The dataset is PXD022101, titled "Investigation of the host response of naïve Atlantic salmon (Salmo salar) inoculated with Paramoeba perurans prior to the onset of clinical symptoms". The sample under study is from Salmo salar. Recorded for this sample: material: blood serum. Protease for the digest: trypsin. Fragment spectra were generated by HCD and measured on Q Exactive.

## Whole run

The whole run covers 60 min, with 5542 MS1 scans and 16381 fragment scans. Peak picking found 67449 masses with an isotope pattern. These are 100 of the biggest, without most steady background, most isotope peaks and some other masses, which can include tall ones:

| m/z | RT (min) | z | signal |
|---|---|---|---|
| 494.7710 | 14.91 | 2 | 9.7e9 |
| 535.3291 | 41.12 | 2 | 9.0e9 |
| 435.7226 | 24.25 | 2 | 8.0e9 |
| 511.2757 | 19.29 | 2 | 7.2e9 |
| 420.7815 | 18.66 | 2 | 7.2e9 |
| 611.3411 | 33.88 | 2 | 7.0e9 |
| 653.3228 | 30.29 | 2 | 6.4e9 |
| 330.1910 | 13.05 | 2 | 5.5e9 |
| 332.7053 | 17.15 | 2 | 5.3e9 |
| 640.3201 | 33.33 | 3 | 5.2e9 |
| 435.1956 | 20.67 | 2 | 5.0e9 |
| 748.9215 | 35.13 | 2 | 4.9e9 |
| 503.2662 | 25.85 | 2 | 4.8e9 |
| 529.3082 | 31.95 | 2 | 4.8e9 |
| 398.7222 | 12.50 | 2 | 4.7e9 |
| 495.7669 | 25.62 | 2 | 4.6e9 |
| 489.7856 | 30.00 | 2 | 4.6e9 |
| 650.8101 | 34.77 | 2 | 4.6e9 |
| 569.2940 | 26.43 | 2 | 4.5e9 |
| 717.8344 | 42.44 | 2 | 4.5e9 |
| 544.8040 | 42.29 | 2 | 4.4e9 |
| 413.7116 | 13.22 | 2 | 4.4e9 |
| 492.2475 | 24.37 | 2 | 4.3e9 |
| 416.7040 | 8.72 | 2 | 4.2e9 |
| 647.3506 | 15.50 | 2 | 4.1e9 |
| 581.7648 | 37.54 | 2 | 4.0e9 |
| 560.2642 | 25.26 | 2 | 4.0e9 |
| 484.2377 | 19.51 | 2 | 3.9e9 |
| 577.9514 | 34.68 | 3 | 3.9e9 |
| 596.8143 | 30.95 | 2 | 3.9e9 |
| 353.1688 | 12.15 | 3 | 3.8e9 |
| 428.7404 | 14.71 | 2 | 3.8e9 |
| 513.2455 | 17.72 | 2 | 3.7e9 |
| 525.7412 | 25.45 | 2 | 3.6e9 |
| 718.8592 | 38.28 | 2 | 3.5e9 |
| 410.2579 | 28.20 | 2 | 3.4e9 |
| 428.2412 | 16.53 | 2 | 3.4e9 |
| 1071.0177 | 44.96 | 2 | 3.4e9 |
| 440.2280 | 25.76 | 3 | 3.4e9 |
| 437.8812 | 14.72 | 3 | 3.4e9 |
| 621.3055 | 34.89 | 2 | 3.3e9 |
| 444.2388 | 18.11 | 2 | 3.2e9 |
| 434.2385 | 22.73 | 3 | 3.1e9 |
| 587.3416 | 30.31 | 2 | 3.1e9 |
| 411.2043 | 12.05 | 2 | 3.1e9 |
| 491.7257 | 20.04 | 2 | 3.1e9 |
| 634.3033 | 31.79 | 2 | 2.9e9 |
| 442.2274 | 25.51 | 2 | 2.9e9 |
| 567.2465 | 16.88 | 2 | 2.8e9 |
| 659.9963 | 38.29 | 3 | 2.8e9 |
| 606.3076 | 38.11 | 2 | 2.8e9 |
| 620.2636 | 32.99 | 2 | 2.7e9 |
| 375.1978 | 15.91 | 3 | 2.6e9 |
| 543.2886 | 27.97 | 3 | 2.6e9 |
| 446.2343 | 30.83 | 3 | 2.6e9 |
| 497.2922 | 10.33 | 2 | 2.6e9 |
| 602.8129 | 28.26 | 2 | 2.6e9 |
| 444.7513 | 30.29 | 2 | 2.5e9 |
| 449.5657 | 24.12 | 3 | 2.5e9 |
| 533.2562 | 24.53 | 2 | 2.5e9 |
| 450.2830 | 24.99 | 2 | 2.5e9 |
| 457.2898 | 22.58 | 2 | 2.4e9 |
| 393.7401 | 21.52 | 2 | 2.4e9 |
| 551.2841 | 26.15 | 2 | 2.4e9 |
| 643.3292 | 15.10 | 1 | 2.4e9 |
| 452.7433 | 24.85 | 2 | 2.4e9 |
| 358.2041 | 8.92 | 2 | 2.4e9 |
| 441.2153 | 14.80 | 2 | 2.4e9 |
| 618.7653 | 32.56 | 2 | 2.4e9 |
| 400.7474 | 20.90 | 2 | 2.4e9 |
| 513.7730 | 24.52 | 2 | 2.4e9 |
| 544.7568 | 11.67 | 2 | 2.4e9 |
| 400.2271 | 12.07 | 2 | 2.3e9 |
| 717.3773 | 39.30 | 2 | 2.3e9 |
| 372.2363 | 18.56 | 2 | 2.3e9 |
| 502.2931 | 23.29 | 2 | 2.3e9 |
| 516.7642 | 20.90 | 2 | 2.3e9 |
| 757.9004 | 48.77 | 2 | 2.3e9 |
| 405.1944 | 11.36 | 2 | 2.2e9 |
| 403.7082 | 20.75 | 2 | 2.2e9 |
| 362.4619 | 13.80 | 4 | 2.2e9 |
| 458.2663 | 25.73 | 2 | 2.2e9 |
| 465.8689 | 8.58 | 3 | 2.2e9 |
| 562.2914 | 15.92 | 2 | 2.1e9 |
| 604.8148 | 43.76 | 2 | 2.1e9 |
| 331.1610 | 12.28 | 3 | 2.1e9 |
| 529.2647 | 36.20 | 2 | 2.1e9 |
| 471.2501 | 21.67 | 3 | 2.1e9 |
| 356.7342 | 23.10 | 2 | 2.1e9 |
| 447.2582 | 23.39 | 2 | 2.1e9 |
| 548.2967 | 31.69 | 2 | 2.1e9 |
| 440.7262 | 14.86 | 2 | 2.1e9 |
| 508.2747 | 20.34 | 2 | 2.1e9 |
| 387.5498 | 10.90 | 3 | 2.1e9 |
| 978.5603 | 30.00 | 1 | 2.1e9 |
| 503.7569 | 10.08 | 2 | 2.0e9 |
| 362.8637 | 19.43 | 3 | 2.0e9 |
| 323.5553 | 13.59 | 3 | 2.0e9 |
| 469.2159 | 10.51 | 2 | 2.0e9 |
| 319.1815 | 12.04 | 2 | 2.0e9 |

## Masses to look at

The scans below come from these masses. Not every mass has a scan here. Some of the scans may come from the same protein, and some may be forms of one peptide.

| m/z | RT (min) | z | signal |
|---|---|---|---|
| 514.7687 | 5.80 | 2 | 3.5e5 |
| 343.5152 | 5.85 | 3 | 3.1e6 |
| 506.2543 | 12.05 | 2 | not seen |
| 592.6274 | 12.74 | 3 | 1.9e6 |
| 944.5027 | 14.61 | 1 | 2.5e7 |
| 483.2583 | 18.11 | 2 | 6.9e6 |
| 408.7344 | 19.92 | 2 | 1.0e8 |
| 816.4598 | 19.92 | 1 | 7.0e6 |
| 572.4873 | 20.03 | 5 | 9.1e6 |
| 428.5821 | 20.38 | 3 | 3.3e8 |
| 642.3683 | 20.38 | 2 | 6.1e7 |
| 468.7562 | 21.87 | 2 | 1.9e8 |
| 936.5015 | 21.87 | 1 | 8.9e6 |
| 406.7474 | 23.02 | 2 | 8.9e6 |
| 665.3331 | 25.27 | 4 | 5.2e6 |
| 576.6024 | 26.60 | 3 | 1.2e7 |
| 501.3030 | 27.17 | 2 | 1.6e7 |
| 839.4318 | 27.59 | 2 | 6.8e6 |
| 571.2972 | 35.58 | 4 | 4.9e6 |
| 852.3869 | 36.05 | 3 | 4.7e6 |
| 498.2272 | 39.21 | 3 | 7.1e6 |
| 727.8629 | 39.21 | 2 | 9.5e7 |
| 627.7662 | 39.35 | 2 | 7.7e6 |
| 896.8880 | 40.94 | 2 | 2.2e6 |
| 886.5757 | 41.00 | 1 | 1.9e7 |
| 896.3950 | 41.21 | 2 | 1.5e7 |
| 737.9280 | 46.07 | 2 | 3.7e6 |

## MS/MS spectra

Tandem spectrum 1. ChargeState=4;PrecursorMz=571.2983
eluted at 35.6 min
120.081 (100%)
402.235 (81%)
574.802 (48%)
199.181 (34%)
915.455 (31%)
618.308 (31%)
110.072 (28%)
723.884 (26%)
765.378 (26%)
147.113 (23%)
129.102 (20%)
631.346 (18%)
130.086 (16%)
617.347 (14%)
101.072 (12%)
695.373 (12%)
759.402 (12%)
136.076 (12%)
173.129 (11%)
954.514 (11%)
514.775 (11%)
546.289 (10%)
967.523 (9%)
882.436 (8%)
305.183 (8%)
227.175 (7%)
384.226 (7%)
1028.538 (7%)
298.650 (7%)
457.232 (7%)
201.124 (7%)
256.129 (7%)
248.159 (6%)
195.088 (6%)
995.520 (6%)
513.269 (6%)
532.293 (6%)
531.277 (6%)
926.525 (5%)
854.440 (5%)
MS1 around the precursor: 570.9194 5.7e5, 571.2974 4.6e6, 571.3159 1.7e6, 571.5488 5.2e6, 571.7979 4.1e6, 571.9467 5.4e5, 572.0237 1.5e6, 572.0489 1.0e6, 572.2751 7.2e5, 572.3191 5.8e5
Assigned peaks: 147.11 y1 | 248.16 y2 | 305.18 y3 | 402.24 y4 | 531.28 y5 | 618.31 y6 | 765.38 y7 | 457.23 b3 | 954.51 b8 | 546.29 b9 2+ | 574.80 b10 2+ | 631.35 b11 2+ | 695.37 b12 2+ | 723.88 b13 2+ | 759.40 b14 2+ | 129.10 y1-H2O | 130.09 y1-NH3 | 384.23 y4-H2O | 513.27 y5-H2O | 926.53 a8 | 173.13 internal SL-CO | 195.09 internal HG | 201.12 internal SL | 256.13 internal PGT | 101.07 Imm-Q | 110.07 Imm-H | 120.08 Imm-F
Proposed peptides:
1. WRNPSLSIHGIQGAFSEPGTK (prob. 0.99)

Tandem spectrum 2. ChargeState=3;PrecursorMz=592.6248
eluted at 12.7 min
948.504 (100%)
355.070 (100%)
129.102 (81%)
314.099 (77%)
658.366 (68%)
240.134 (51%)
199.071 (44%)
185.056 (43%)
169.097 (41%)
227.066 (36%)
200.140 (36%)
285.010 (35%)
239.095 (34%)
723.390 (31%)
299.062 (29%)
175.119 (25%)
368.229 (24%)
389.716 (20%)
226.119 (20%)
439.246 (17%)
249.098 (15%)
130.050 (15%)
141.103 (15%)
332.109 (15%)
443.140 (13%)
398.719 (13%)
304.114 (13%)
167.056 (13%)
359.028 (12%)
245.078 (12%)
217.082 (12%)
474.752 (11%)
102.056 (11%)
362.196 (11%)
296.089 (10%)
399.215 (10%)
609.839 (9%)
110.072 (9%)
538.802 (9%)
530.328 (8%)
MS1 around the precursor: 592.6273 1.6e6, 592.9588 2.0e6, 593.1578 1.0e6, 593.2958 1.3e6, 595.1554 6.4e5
Assigned peaks: 175.12 y1 | 723.39 y6 | 362.20 y6 2+ | 948.50 y8 | 474.75 y8 2+ | 538.80 y9 2+ | 609.84 y11 2+ | 658.37 y12 2+ | 130.05 b1 | 245.08 b2 | 332.11 b3 | 227.07 b2-H2O | 314.10 b3-H2O | 443.14 b4-H2O | 102.06 a1 | 217.08 a2 | 304.11 a3 | 141.10 internal PA-CO | 169.10 internal PA | 200.14 internal AK | 226.12 internal PQ | 240.13 internal PAA | 368.23 internal PAAK | 110.07 Imm-H
Proposed peptides:
1. [Acetyl]-SDSEPAAKPQPQVSHR (prob. 0.99)

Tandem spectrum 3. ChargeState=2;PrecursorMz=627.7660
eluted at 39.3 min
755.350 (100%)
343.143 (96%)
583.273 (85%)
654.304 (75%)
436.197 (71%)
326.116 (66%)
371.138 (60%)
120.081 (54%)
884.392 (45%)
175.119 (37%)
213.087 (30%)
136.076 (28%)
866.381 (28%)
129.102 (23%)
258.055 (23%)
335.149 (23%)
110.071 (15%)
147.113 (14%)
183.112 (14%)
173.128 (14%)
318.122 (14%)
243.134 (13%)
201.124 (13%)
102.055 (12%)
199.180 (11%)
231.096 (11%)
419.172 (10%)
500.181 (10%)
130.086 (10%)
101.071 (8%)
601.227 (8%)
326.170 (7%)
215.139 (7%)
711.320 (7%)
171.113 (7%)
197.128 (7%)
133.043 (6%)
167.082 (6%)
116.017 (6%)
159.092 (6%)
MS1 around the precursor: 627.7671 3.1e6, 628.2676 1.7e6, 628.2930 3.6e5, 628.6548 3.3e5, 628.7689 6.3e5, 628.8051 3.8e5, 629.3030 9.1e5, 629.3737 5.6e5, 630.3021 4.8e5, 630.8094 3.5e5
Assigned peaks: 175.12 y1 | 335.15 y2 | 436.20 y3 | 654.30 y5 | 755.35 y6 | 884.39 y7 | 258.06 b2 | 371.14 b3 | 500.18 b4 | 601.23 b5 | 318.12 y2-NH3 | 419.17 y3-NH3 | 866.38 y7-H2O | 133.04 a1 | 343.14 a3 | 213.09 internal ET-H2O | 215.14 internal IE-CO | 231.10 internal ET | 243.13 internal IE | 102.06 Imm-E | 120.08 Imm-F
Proposed peptides:
1. C[Carbamidomethyl]N[Ammonia-loss]IETAFTC[Carbamidomethyl]R (prob. 0.75)

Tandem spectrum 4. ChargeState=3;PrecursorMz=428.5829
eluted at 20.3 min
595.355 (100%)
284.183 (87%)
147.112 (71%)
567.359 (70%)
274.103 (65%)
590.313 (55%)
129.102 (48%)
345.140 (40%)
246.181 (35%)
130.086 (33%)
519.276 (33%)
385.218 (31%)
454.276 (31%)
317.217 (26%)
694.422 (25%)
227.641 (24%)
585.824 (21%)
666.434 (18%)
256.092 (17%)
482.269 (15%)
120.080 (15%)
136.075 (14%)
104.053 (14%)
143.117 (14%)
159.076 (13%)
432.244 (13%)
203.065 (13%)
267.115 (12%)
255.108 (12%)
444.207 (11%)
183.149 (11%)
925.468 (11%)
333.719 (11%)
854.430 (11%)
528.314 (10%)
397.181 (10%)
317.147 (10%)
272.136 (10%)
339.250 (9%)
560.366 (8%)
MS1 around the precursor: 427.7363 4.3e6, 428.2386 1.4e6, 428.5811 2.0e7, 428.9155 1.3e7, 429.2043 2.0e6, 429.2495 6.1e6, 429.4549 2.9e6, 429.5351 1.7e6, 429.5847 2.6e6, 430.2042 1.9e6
Assigned peaks: 147.11 y1 | 246.18 y2 | 317.22 y3 | 432.24 y4 | 519.28 y5 | 590.31 y6 | 528.31 y10 2+ | 585.82 y11 2+ | 385.22 b3 | 482.27 b4 | 595.36 b5 | 694.42 b6 | 129.10 y1-H2O | 130.09 y1-NH3 | 454.28 a4 | 567.36 a5 | 159.08 internal AS | 203.07 internal SD | 256.09 internal ASD-H2O | 272.14 internal DR | 274.10 internal ASD | 345.14 internal ASDA
Proposed peptides:
1. LDRPIVASDAVK (prob. 0.99)

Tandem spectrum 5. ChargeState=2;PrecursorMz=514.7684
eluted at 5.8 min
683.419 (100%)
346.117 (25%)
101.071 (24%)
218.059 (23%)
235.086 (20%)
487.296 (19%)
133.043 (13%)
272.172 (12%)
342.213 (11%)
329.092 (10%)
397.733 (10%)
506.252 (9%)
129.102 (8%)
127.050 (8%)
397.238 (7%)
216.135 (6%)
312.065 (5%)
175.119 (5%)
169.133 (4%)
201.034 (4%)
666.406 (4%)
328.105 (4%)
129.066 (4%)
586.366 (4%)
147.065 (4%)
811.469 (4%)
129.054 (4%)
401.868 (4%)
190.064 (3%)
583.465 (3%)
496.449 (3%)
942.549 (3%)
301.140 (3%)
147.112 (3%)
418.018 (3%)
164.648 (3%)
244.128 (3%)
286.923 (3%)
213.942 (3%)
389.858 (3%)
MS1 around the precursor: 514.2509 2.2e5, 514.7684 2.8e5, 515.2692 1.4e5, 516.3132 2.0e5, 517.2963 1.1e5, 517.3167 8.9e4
Assigned peaks: 175.12 y1 | 272.17 y2 | 487.30 y4 | 586.37 y5 | 683.42 y6 | 342.21 y6 2+ | 218.06 b2 | 346.12 b3 | 397.24 y7-H2O 2+ | 397.73 y7-NH3 2+ | 328.11 b3-H2O | 329.09 b3-NH3 | 133.04 a1 | 190.06 a2 | 506.25 prec-NH3 2+ | 216.14 internal SK | 101.07 Imm-Q
Proposed peptides:
1. C[Carbamidomethyl]GQPVSKPR (prob. 0.99)

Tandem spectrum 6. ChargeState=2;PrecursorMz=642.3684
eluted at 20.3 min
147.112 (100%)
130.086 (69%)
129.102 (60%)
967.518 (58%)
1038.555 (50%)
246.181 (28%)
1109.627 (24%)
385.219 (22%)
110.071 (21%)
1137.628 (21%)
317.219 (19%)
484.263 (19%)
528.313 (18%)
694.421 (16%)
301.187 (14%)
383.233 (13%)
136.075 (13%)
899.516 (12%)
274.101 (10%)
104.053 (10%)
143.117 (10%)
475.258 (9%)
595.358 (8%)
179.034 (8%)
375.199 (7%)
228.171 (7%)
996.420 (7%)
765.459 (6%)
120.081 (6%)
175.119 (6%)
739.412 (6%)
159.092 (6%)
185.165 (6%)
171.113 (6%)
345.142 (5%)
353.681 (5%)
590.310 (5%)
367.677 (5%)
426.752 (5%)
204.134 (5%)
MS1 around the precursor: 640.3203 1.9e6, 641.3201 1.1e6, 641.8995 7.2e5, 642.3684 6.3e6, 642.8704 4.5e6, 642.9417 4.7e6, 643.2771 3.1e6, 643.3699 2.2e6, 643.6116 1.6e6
Same neutral mass as scan 4, at another charge and at about the same time. The peaks in common include that scan's b3, b5, b6, y1, y2, y3, y6 and y10 2+.
Assigned peaks: 147.11 y1 | 246.18 y2 | 317.22 y3 | 590.31 y6 | 899.52 y9 | 528.31 y10 2+ | 385.22 b3 | 595.36 b5 | 694.42 b6 | 765.46 b7 | 383.23 b7 2+ | 426.75 b8 2+ | 967.52 b9 | 484.26 b9 2+ | 1038.56 b10 | 1137.63 b11 | 129.10 y1-H2O | 130.09 y1-NH3 | 228.17 y2-H2O | 475.26 b9-H2O 2+ | 1109.63 a11 | 143.12 internal VA-CO | 171.11 internal VA | 274.10 internal ASD | 345.14 internal ASDA
Proposed peptides:
1. LDRPIVASDAVK (prob. 0.99)

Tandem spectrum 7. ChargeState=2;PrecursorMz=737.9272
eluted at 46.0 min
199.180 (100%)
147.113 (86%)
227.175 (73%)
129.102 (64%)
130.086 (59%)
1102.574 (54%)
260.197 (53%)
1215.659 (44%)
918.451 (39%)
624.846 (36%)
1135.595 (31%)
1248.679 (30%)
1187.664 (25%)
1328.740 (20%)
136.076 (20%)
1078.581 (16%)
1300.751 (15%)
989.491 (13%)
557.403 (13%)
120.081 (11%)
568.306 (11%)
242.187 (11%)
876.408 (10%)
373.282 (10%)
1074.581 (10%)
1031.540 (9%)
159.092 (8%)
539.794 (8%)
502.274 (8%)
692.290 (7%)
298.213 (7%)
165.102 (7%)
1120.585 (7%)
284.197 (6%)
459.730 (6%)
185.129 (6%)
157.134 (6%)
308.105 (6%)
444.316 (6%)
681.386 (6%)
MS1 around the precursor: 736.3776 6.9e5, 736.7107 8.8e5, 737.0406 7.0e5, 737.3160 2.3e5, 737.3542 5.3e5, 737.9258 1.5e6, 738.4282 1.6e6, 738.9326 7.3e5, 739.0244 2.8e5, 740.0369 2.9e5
Assigned peaks: 147.11 y1 | 260.20 y2 | 373.28 y3 | 444.32 y4 | 557.40 y5 | 1078.58 y10 | 539.79 y10 2+ | 1135.60 y11 | 568.31 y11 2+ | 1248.68 y12 | 624.85 y12 2+ | 681.39 y13 2+ | 227.18 b2 | 918.45 b9 | 1031.54 b10 | 1102.57 b11 | 1215.66 b12 | 1328.74 b13 | 129.10 y1-H2O | 130.09 y1-NH3 | 242.19 y2-H2O | 199.18 a2 | 1074.58 a11 | 1187.66 a12 | 1300.75 a13 | 157.13 internal IA-CO | 185.13 internal IA | 284.20 internal ILG | 298.21 internal IAL
Proposed peptides:
1. LILGPGETDIALLK and a sodium ion in place of a proton (+21.982 Da), position not fixed by the fragments (prob. 0.90)

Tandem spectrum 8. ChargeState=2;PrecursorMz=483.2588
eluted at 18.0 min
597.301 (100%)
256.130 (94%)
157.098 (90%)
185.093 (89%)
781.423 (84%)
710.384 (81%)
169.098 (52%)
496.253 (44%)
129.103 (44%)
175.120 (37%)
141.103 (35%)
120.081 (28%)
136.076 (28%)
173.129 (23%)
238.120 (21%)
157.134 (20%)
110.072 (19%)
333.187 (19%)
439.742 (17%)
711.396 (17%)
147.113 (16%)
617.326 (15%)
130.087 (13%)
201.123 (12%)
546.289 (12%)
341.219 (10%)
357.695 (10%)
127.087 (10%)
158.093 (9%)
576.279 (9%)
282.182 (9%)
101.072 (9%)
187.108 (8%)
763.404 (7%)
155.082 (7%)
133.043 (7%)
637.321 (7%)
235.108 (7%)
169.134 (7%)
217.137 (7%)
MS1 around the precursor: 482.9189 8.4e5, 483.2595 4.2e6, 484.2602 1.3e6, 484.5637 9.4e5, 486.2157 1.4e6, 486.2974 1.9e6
Assigned peaks: 175.12 y1 | 333.19 y3 | 496.25 y4 | 597.30 y5 | 710.38 y6 | 781.42 y7 | 439.74 y8 2+ | 185.09 b2 | 256.13 b3 | 158.09 y1-NH3 | 238.12 b3-H2O | 157.10 a2 | 141.10 internal PA-CO | 169.10 internal PA | 282.18 internal PAL | 136.08 Imm-Y
Proposed peptides:
1. SPALTYGTR (prob. 0.90)

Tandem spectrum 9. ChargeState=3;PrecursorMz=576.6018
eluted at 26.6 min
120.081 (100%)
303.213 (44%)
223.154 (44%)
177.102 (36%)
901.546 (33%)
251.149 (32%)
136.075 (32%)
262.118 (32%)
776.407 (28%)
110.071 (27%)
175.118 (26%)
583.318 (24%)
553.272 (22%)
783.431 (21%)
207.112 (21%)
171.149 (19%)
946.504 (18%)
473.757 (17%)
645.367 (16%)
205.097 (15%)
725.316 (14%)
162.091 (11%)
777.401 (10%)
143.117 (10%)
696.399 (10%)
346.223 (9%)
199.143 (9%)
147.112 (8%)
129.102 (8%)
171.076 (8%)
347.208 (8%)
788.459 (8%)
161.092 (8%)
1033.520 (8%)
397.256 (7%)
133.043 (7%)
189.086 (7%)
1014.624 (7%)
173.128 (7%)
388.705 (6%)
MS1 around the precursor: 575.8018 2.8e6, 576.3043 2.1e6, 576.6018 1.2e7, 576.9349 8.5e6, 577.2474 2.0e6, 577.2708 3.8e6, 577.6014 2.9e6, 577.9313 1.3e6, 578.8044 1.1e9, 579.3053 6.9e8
Assigned peaks: 175.12 y1 | 553.27 y5 | 725.32 y7 | 199.14 b2 | 171.15 a2 | 133.04 Imm-C(cam) | 136.08 Imm-Y
Proposed peptides:
1. VVEELTC[Carbamidomethyl]ATGDGSAYR (prob. 0.90)

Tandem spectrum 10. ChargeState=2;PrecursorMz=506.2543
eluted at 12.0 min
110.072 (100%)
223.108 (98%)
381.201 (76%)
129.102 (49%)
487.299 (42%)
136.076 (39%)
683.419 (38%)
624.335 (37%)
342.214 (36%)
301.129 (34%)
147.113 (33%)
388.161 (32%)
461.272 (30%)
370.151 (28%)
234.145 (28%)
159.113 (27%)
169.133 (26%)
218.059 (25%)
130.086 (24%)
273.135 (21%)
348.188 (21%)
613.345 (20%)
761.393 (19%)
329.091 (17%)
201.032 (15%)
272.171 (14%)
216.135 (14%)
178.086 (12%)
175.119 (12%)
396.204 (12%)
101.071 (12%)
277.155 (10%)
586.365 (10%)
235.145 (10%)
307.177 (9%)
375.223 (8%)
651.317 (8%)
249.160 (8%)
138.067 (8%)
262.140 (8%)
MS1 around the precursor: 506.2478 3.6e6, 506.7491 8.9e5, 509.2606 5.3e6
Compared with scan 5, the neutral mass is about 17.03 Da lighter. Recurring here: that scan's y1, y2, y4, y5, y6 and y6 2+. Moved by the same mass: that scan's b2 to 201.03, b3 to 329.09.
Assigned peaks: 175.12 y1 | 272.17 y2 | 487.30 y4 | 586.37 y5 | 683.42 y6 | 342.21 y6 2+ | 201.03 b2 | 329.09 b3 | 235.15 y4-H2O 2+ | 101.07 Imm-Q
Proposed peptides:
1. C[Pyro-carbamidomethyl]GQPVSKPR (prob. 0.75)

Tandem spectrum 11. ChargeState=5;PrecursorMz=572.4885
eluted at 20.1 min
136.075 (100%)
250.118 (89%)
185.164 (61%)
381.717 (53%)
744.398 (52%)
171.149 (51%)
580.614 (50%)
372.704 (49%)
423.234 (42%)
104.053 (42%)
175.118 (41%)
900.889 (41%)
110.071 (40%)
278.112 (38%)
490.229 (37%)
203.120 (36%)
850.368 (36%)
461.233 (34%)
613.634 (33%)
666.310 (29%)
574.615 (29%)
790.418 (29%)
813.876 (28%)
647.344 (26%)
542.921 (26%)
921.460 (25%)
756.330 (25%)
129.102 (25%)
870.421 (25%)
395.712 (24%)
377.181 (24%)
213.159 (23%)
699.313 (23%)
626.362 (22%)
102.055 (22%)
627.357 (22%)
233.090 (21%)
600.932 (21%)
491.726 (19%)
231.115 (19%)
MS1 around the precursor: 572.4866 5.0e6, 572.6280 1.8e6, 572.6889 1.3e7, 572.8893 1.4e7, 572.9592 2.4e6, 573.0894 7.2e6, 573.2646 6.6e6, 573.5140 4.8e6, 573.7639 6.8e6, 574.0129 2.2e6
Assigned peaks: 175.12 y1 | 647.34 y5 | 744.40 y6 | 372.70 y6 2+ | 666.31 y12 2+ | 490.23 y13 3+ | 813.88 y15 2+ | 542.92 y15 3+ | 870.42 y16 2+ | 580.61 y16 3+ | 613.63 y17 3+ | 627.36 b6 | 790.42 b7 | 395.71 b7 2+ | 921.46 b8 | 461.23 b8 2+ | 185.16 internal VL-CO | 203.12 internal MV-CO | 213.16 internal VL | 231.12 internal MV | 102.06 Imm-E | 104.05 Imm-M | 110.07 Imm-H | 136.08 Imm-Y
Proposed peptides:
1. SKRPSAYMVVLGTHTEGGNEPSKQER (prob. 0.90)

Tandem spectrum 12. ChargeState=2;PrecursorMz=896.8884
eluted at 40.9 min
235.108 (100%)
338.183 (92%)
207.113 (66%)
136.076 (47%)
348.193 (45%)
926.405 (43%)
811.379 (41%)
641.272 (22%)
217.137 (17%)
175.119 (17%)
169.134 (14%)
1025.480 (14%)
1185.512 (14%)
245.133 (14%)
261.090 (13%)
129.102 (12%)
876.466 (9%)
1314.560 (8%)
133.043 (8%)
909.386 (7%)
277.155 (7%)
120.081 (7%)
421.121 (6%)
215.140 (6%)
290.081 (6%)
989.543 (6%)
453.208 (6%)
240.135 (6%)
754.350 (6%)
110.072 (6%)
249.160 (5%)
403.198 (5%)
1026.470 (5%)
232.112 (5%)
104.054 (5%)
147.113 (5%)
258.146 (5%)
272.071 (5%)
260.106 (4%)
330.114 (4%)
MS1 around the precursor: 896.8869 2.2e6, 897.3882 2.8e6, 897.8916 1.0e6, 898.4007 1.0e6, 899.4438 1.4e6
Assigned peaks: 175.12 y1 | 338.18 y2 | 453.21 y3 | 641.27 y5 | 754.35 y6 | 811.38 y7 | 926.41 y8 | 1025.48 y9 | 1185.51 y10 | 1314.56 y11 | 235.11 b2 | 348.19 b3 | 909.39 y8-NH3 | 207.11 a2 | 217.14 internal LM-CO | 232.11 internal C[Carbamidomethyl]V-CO | 245.13 internal LM | 249.16 internal YL-CO | 260.11 internal C[Carbamidomethyl]V | 261.09 internal ME | 272.07 internal EC[Carbamidomethyl]-H2O | 277.16 internal YL | 290.08 internal EC[Carbamidomethyl] | 421.12 internal MEC[Carbamidomethyl] | 104.05 Imm-M | 133.04 Imm-C(cam) | 136.08 Imm-Y
Proposed peptides:
1. AYLMEC[Carbamidomethyl]VN[Deamidated]GIGMDYR (prob. 0.99)

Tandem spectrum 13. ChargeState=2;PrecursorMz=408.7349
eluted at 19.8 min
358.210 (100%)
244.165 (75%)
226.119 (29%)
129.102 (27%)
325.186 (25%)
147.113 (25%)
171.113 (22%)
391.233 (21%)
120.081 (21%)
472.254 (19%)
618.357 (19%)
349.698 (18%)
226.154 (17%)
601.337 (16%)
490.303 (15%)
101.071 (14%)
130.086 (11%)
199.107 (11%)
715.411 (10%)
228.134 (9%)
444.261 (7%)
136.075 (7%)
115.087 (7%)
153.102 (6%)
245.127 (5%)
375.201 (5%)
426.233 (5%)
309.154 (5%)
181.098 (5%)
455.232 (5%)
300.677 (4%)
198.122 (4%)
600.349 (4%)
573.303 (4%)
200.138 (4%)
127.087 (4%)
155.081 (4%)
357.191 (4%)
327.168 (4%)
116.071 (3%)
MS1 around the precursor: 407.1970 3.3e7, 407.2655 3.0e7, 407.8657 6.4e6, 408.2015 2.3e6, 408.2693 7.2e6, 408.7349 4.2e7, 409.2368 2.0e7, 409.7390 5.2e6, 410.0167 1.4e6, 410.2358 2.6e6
Assigned peaks: 147.11 y1 | 244.17 y2 | 391.23 y3 | 490.30 y4 | 618.36 y5 | 715.41 y6 | 358.21 y6 2+ | 199.11 b2 | 327.17 b3 | 426.23 b4 | 573.30 b5 | 129.10 y1-H2O | 130.09 y1-NH3 | 226.15 y2-H2O | 601.34 y5-NH3 | 349.70 y6-NH3 2+ | 181.10 b2-H2O | 309.15 b3-H2O | 171.11 a2 | 198.12 internal PQ-CO | 200.14 internal QV-CO | 226.12 internal PQ | 228.13 internal QV | 245.13 internal FP | 325.19 internal PQV | 375.20 internal QVF | 472.25 internal PQVF | 101.07 Imm-Q | 120.08 Imm-F
Proposed peptides:
1. TPQVFPK (prob. 0.99)

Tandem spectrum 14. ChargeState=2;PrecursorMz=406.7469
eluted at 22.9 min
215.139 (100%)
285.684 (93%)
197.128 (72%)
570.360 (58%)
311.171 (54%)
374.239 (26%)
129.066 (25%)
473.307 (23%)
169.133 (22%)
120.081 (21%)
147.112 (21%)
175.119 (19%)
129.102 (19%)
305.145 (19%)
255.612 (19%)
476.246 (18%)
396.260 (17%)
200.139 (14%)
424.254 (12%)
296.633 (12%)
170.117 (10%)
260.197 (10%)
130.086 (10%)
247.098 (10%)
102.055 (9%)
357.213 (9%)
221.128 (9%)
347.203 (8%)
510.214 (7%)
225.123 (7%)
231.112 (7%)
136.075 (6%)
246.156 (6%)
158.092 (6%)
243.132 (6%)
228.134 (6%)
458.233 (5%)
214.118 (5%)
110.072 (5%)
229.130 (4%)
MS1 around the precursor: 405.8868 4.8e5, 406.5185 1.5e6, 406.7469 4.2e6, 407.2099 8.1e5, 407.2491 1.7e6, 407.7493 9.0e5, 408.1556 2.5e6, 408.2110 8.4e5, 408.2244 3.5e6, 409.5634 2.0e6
Assigned peaks: 147.11 y1 | 260.20 y2 | 374.24 y3 | 473.31 y4 | 570.36 y5 | 285.68 y5 2+ | 243.13 b2 | 129.10 y1-H2O | 130.09 y1-NH3 | 357.21 y3-NH3 | 225.12 b2-H2O | 102.06 a1 | 215.14 a2 | 169.13 internal PV-CO | 197.13 internal PV | 200.14 internal NI-CO | 214.12 internal VN | 228.13 internal NI | 311.17 internal PVN | 424.25 internal IPVN
Proposed peptides:
1. EIPVNIK (prob. 0.99)

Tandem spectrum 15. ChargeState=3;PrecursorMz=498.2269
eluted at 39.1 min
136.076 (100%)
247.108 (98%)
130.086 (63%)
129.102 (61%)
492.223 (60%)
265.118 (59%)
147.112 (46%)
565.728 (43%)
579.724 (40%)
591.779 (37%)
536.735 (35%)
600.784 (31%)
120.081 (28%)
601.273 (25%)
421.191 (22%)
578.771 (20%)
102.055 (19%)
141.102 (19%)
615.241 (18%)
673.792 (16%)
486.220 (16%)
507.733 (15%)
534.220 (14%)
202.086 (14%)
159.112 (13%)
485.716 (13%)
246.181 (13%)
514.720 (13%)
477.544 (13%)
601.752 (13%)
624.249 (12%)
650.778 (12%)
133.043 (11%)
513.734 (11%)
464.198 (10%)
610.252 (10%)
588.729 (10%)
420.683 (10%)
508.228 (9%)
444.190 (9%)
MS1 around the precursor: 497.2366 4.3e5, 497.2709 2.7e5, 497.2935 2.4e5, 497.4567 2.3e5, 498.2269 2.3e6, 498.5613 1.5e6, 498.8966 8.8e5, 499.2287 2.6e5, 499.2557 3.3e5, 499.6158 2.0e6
Assigned peaks: 147.11 y1 | 246.18 y2 | 159.11 y3 2+ | 507.73 y9 2+ | 600.78 y11 2+ | 129.10 y1-H2O | 130.09 y1-NH3 | 591.78 y11-H2O 2+ | 102.06 a1 | 265.12 a2 | 492.22 prec-H2O 3+ | 133.04 Imm-C(cam) | 136.08 Imm-Y
Proposed peptides:
1. EYSVGTVLEC[Carbamidomethyl]AVK with a calcium ion in place of two protons (+37.947 Da); the site is not settled (prob. 0.40)

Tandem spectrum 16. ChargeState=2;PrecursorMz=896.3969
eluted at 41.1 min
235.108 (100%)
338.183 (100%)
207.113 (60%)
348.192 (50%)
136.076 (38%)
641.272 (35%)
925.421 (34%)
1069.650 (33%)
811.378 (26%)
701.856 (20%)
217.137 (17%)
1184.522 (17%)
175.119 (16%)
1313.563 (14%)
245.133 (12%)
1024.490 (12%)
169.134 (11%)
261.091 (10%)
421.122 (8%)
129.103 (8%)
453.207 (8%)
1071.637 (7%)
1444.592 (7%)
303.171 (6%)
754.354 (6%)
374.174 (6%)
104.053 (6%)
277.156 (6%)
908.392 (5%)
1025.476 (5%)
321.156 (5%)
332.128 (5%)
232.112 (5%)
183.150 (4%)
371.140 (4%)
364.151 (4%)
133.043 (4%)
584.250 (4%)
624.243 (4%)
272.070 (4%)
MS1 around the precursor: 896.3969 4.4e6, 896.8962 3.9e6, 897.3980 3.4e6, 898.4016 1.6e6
Relative to scan 12, the neutral mass is about 0.98 Da lighter. Recurring here: that scan's b2, b3, y1, y2, y3, y5, y6 and y7. Shifted by that mass: scan 12's y8 to 925.42, y9 to 1024.49, y10 to 1184.52, y11 to 1313.56.
Assigned peaks: 175.12 y1 | 338.18 y2 | 453.21 y3 | 584.25 y4 | 641.27 y5 | 754.35 y6 | 811.38 y7 | 925.42 y8 | 1024.49 y9 | 1184.52 y10 | 1313.56 y11 | 1444.59 y12 | 235.11 b2 | 348.19 b3 | 321.16 y2-NH3 | 624.24 y5-NH3 | 908.39 y8-NH3 | 207.11 a2 | 217.14 internal LM-CO | 245.13 internal LM | 261.09 internal ME | 277.16 internal YL | 374.17 internal LME | 421.12 internal MEC[Carbamidomethyl] | 104.05 Imm-M | 133.04 Imm-C(cam) | 136.08 Imm-Y
Proposed peptides:
1. AYLMEC[Carbamidomethyl]VNGIGMDYR (prob. 0.99)

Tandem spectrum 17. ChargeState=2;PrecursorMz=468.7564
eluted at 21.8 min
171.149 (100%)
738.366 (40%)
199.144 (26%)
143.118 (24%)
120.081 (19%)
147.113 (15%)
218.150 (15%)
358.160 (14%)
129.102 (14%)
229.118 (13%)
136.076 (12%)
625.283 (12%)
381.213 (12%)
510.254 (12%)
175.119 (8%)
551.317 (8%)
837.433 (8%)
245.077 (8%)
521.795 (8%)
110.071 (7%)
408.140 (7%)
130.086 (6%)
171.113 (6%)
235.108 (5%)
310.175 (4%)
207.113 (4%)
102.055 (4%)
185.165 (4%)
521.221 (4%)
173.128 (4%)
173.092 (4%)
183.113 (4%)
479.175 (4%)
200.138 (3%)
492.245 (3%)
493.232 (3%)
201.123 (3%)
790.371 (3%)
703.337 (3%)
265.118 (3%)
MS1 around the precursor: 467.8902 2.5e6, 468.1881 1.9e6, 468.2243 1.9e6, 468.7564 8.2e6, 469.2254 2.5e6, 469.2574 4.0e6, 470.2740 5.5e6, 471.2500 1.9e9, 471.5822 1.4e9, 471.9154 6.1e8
Assigned peaks: 147.11 y1 | 218.15 y2 | 381.21 y3 | 510.25 y4 | 625.28 y5 | 738.37 y6 | 837.43 y7 | 199.14 b2 | 129.10 y1-H2O | 130.09 y1-NH3 | 200.14 y2-H2O | 201.12 y2-NH3 | 492.25 y4-H2O | 493.23 y4-NH3 | 171.15 a2 | 207.11 internal YA-CO | 229.12 internal LD | 235.11 internal YA | 245.08 internal DE | 358.16 internal LDE | 408.14 internal DEY | 479.18 internal DEYA | 521.22 internal LDEY | 102.06 Imm-E | 136.08 Imm-Y
Proposed peptides:
1. VVLDEYAK (prob. 0.99)

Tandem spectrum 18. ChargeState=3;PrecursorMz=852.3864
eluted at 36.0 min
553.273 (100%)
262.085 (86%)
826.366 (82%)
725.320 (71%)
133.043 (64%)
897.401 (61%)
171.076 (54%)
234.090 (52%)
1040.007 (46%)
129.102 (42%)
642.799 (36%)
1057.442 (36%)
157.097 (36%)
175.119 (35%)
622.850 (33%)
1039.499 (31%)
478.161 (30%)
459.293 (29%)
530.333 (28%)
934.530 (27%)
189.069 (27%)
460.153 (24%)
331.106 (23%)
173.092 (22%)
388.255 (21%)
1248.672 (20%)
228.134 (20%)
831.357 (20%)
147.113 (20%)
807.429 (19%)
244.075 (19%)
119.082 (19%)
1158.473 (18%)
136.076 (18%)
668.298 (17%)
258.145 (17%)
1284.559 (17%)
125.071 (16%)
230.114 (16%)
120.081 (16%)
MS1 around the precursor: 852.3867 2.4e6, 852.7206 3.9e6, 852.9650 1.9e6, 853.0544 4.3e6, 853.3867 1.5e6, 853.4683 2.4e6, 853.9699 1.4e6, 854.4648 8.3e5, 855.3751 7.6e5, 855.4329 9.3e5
Relative to scan 9, the neutral mass is about 827.35 Da heavier. Shared peaks include that scan's y1, y5 and y7.
Assigned peaks: 175.12 y1 | 553.27 y5 | 668.30 y6 | 725.32 y7 | 826.37 y8 | 897.40 y9 | 1057.44 y10 | 1158.47 y11 | 1039.50 y19 2+ | 262.09 b2 | 478.16 b4 | 642.80 b11 2+ | 244.08 b2-H2O | 331.11 b3-H2O | 460.15 b4-H2O | 133.04 a1 | 234.09 a2 | 173.09 internal AT | 230.11 internal ATG | 136.08 Imm-Y | 1040.01 y19 2+ 13C
Proposed peptides:
1. C[Carbamidomethyl]TSEPPRVVEELTC[Carbamidomethyl]ATGDGSAYR (prob. 0.99)
Likely co-fragmented peptide: GVATQSNIYQIAALQK/2 at m/z 852.97, with 147.11 y1 | 157.10 b2 | 228.13 b3 | 388.26 y3 | 459.29 y4 | 530.33 y5 | 934.53 y8

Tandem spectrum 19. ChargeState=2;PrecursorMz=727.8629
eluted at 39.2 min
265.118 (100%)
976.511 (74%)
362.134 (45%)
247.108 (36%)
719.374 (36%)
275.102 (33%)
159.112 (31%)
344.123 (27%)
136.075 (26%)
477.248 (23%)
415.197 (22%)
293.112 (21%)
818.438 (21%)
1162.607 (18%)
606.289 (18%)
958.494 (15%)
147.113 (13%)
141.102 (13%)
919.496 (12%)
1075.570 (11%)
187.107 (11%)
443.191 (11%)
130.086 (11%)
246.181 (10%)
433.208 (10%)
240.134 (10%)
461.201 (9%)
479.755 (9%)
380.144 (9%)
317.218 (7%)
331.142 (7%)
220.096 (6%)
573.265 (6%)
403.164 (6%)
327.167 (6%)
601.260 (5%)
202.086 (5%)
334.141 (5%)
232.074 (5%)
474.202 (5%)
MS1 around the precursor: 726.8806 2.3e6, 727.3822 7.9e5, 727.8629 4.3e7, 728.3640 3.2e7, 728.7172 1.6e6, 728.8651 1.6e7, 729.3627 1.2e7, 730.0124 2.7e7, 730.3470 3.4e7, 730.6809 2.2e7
Assigned peaks: 147.11 y1 | 246.18 y2 | 317.22 y3 | 477.25 y4 | 606.29 y5 | 719.37 y6 | 818.44 y7 | 919.50 y8 | 976.51 y9 | 1075.57 y10 | 1162.61 y11 | 293.11 b2 | 380.14 b3 | 130.09 y1-NH3 | 958.49 y9-H2O | 479.76 y9-H2O 2+ | 275.10 b2-H2O | 362.13 b3-H2O | 461.20 b4-H2O | 265.12 a2 | 159.11 internal SV-CO | 187.11 internal SV | 232.07 internal C[Carbamidomethyl]A | 331.14 internal C[Carbamidomethyl]AV | 403.16 internal LEC[Carbamidomethyl] | 474.20 internal LEC[Carbamidomethyl]A | 136.08 Imm-Y
Proposed peptides:
1. EYSVGTVLEC[Carbamidomethyl]AVK (prob. 0.99)

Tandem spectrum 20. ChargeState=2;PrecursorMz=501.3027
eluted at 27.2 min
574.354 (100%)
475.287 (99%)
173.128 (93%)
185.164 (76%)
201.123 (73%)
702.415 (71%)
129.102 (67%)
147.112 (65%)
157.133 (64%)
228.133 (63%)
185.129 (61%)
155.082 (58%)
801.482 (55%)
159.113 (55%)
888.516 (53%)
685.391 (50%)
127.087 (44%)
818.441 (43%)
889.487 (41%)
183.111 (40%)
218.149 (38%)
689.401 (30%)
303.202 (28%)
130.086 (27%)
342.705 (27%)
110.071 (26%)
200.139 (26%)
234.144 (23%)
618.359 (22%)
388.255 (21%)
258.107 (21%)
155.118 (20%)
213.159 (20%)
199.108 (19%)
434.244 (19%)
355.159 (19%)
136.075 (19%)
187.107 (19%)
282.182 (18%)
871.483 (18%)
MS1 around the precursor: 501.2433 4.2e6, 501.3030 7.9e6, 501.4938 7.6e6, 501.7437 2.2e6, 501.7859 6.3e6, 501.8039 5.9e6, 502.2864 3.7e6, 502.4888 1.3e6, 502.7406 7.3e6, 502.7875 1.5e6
Assigned peaks: 147.11 y1 | 218.15 y2 | 388.26 y4 | 475.29 y5 | 574.35 y6 | 702.42 y7 | 801.48 y8 | 888.52 y9 | 201.12 b2 | 129.10 y1-H2O | 130.09 y1-NH3 | 200.14 y2-H2O | 685.39 y7-NH3 | 342.71 y7-H2O 2+ | 871.48 y9-NH3 | 183.11 b2-H2O | 282.18 b3-H2O | 173.13 a2 | 157.13 internal LA-CO | 159.11 internal SV-CO | 185.13 internal LA | 187.11 internal SV | 228.13 internal VQ
Proposed peptides:
1. LSVQVSGLAK (prob. 0.99)

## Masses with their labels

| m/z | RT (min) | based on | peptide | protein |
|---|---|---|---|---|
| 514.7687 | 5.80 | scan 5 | C[Carbamidomethyl]GQPVSKPR | Plasminogen (A0A1S3MAB2) |
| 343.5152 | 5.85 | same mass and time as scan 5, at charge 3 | C[Carbamidomethyl]GQPVSKPR | Plasminogen (A0A1S3MAB2) |
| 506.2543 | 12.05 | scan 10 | C[Pyro-carbamidomethyl]GQPVSKPR (uncertain) | Plasminogen (A0A1S3MAB2), if the peptide is right |
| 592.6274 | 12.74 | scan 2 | [Acetyl]-SDSEPAAKPQPQVSHR | F13A |
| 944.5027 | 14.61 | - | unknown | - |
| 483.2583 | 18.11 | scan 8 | SPALTYGTR | CNDP1 |
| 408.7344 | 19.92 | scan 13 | TPQVFPK | Plasminogen (A0A1S3MAB2) |
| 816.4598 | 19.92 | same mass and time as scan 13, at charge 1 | TPQVFPK | Plasminogen (A0A1S3MAB2) |
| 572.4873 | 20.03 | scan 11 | SKRPSAYMVVLGTHTEGGNEPSKQER | Plasminogen (A0A1S3MAB2) |
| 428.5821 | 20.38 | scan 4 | LDRPIVASDAVK | trypsin (M4V2E4) |
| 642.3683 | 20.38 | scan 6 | LDRPIVASDAVK | trypsin (M4V2E4) |
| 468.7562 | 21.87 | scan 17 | VVLDEYAK | Plasminogen (A0A1S3MAB2) |
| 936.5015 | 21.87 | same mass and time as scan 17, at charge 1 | VVLDEYAK | Plasminogen (A0A1S3MAB2) |
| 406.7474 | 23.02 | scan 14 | EIPVNIK | CNDP1 |
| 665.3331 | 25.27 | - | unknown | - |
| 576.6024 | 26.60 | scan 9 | VVEELTC[Carbamidomethyl]ATGDGSAYR | Plasminogen (A0A1S3MAB2) |
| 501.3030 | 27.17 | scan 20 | LSVQVSGLAK | F13A |
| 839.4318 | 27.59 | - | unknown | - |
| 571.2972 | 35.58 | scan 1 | WRNPSLSIHGIQGAFSEPGTK | CNDP1 |
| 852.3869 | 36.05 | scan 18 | C[Carbamidomethyl]TSEPPRVVEELTC[Carbamidomethyl]ATGDGSAYR | Plasminogen (A0A1S3MAB2) |
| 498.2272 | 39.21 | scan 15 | EYSVGTVLEC[Carbamidomethyl]AVK + a calcium ion in place of two protons (+37.947 Da) (site open) (only a guess) | Plasminogen (A0A1S3MAB2), if the peptide is right |
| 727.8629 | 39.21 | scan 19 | EYSVGTVLEC[Carbamidomethyl]AVK | Plasminogen (A0A1S3MAB2) |
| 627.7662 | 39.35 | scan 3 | C[Carbamidomethyl]N[Ammonia-loss]IETAFTC[Carbamidomethyl]R (uncertain) | Plasminogen (A0A1S3MAB2), if the peptide is right |
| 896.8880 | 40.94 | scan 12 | AYLMEC[Carbamidomethyl]VN[Deamidated]GIGMDYR | Plasminogen (A0A1S3MAB2) |
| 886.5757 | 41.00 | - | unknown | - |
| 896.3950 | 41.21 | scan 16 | AYLMEC[Carbamidomethyl]VNGIGMDYR | Plasminogen (A0A1S3MAB2) |
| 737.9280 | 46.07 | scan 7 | LILGPGETDIALLK, carrying a sodium ion in place of a proton (+21.982 Da) at an undetermined site | Plasminogen (A0A1S3MAB2) |

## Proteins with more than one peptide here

- Scans 1, 8 and 14: 3 peptides of Beta-Ala-His dipeptidase (CNDP1, B5X118). These scans cover residues 151-157, 200-208 and 306-326 of its 471 residues.
- Scans 2 and 20: 2 peptides of protein-glutamine gamma-glutamyltransferase (F13A, C0H9Z9). These scans cover residues 2-17 and 637-646 of its 732 residues.
- Scans 5, 7, 9, 11, 12, 13, 16, 17, 18 and 19: 9 peptides of Plasminogen (LOC106571394, A0A1S3MAB2). These scans cover residues 20-27, 40-52, 98-112, 262-284, 405-411, 562-570, 622-647 and 652-665 of its 806 residues. Scans 3, 10 and 15 may belong here too.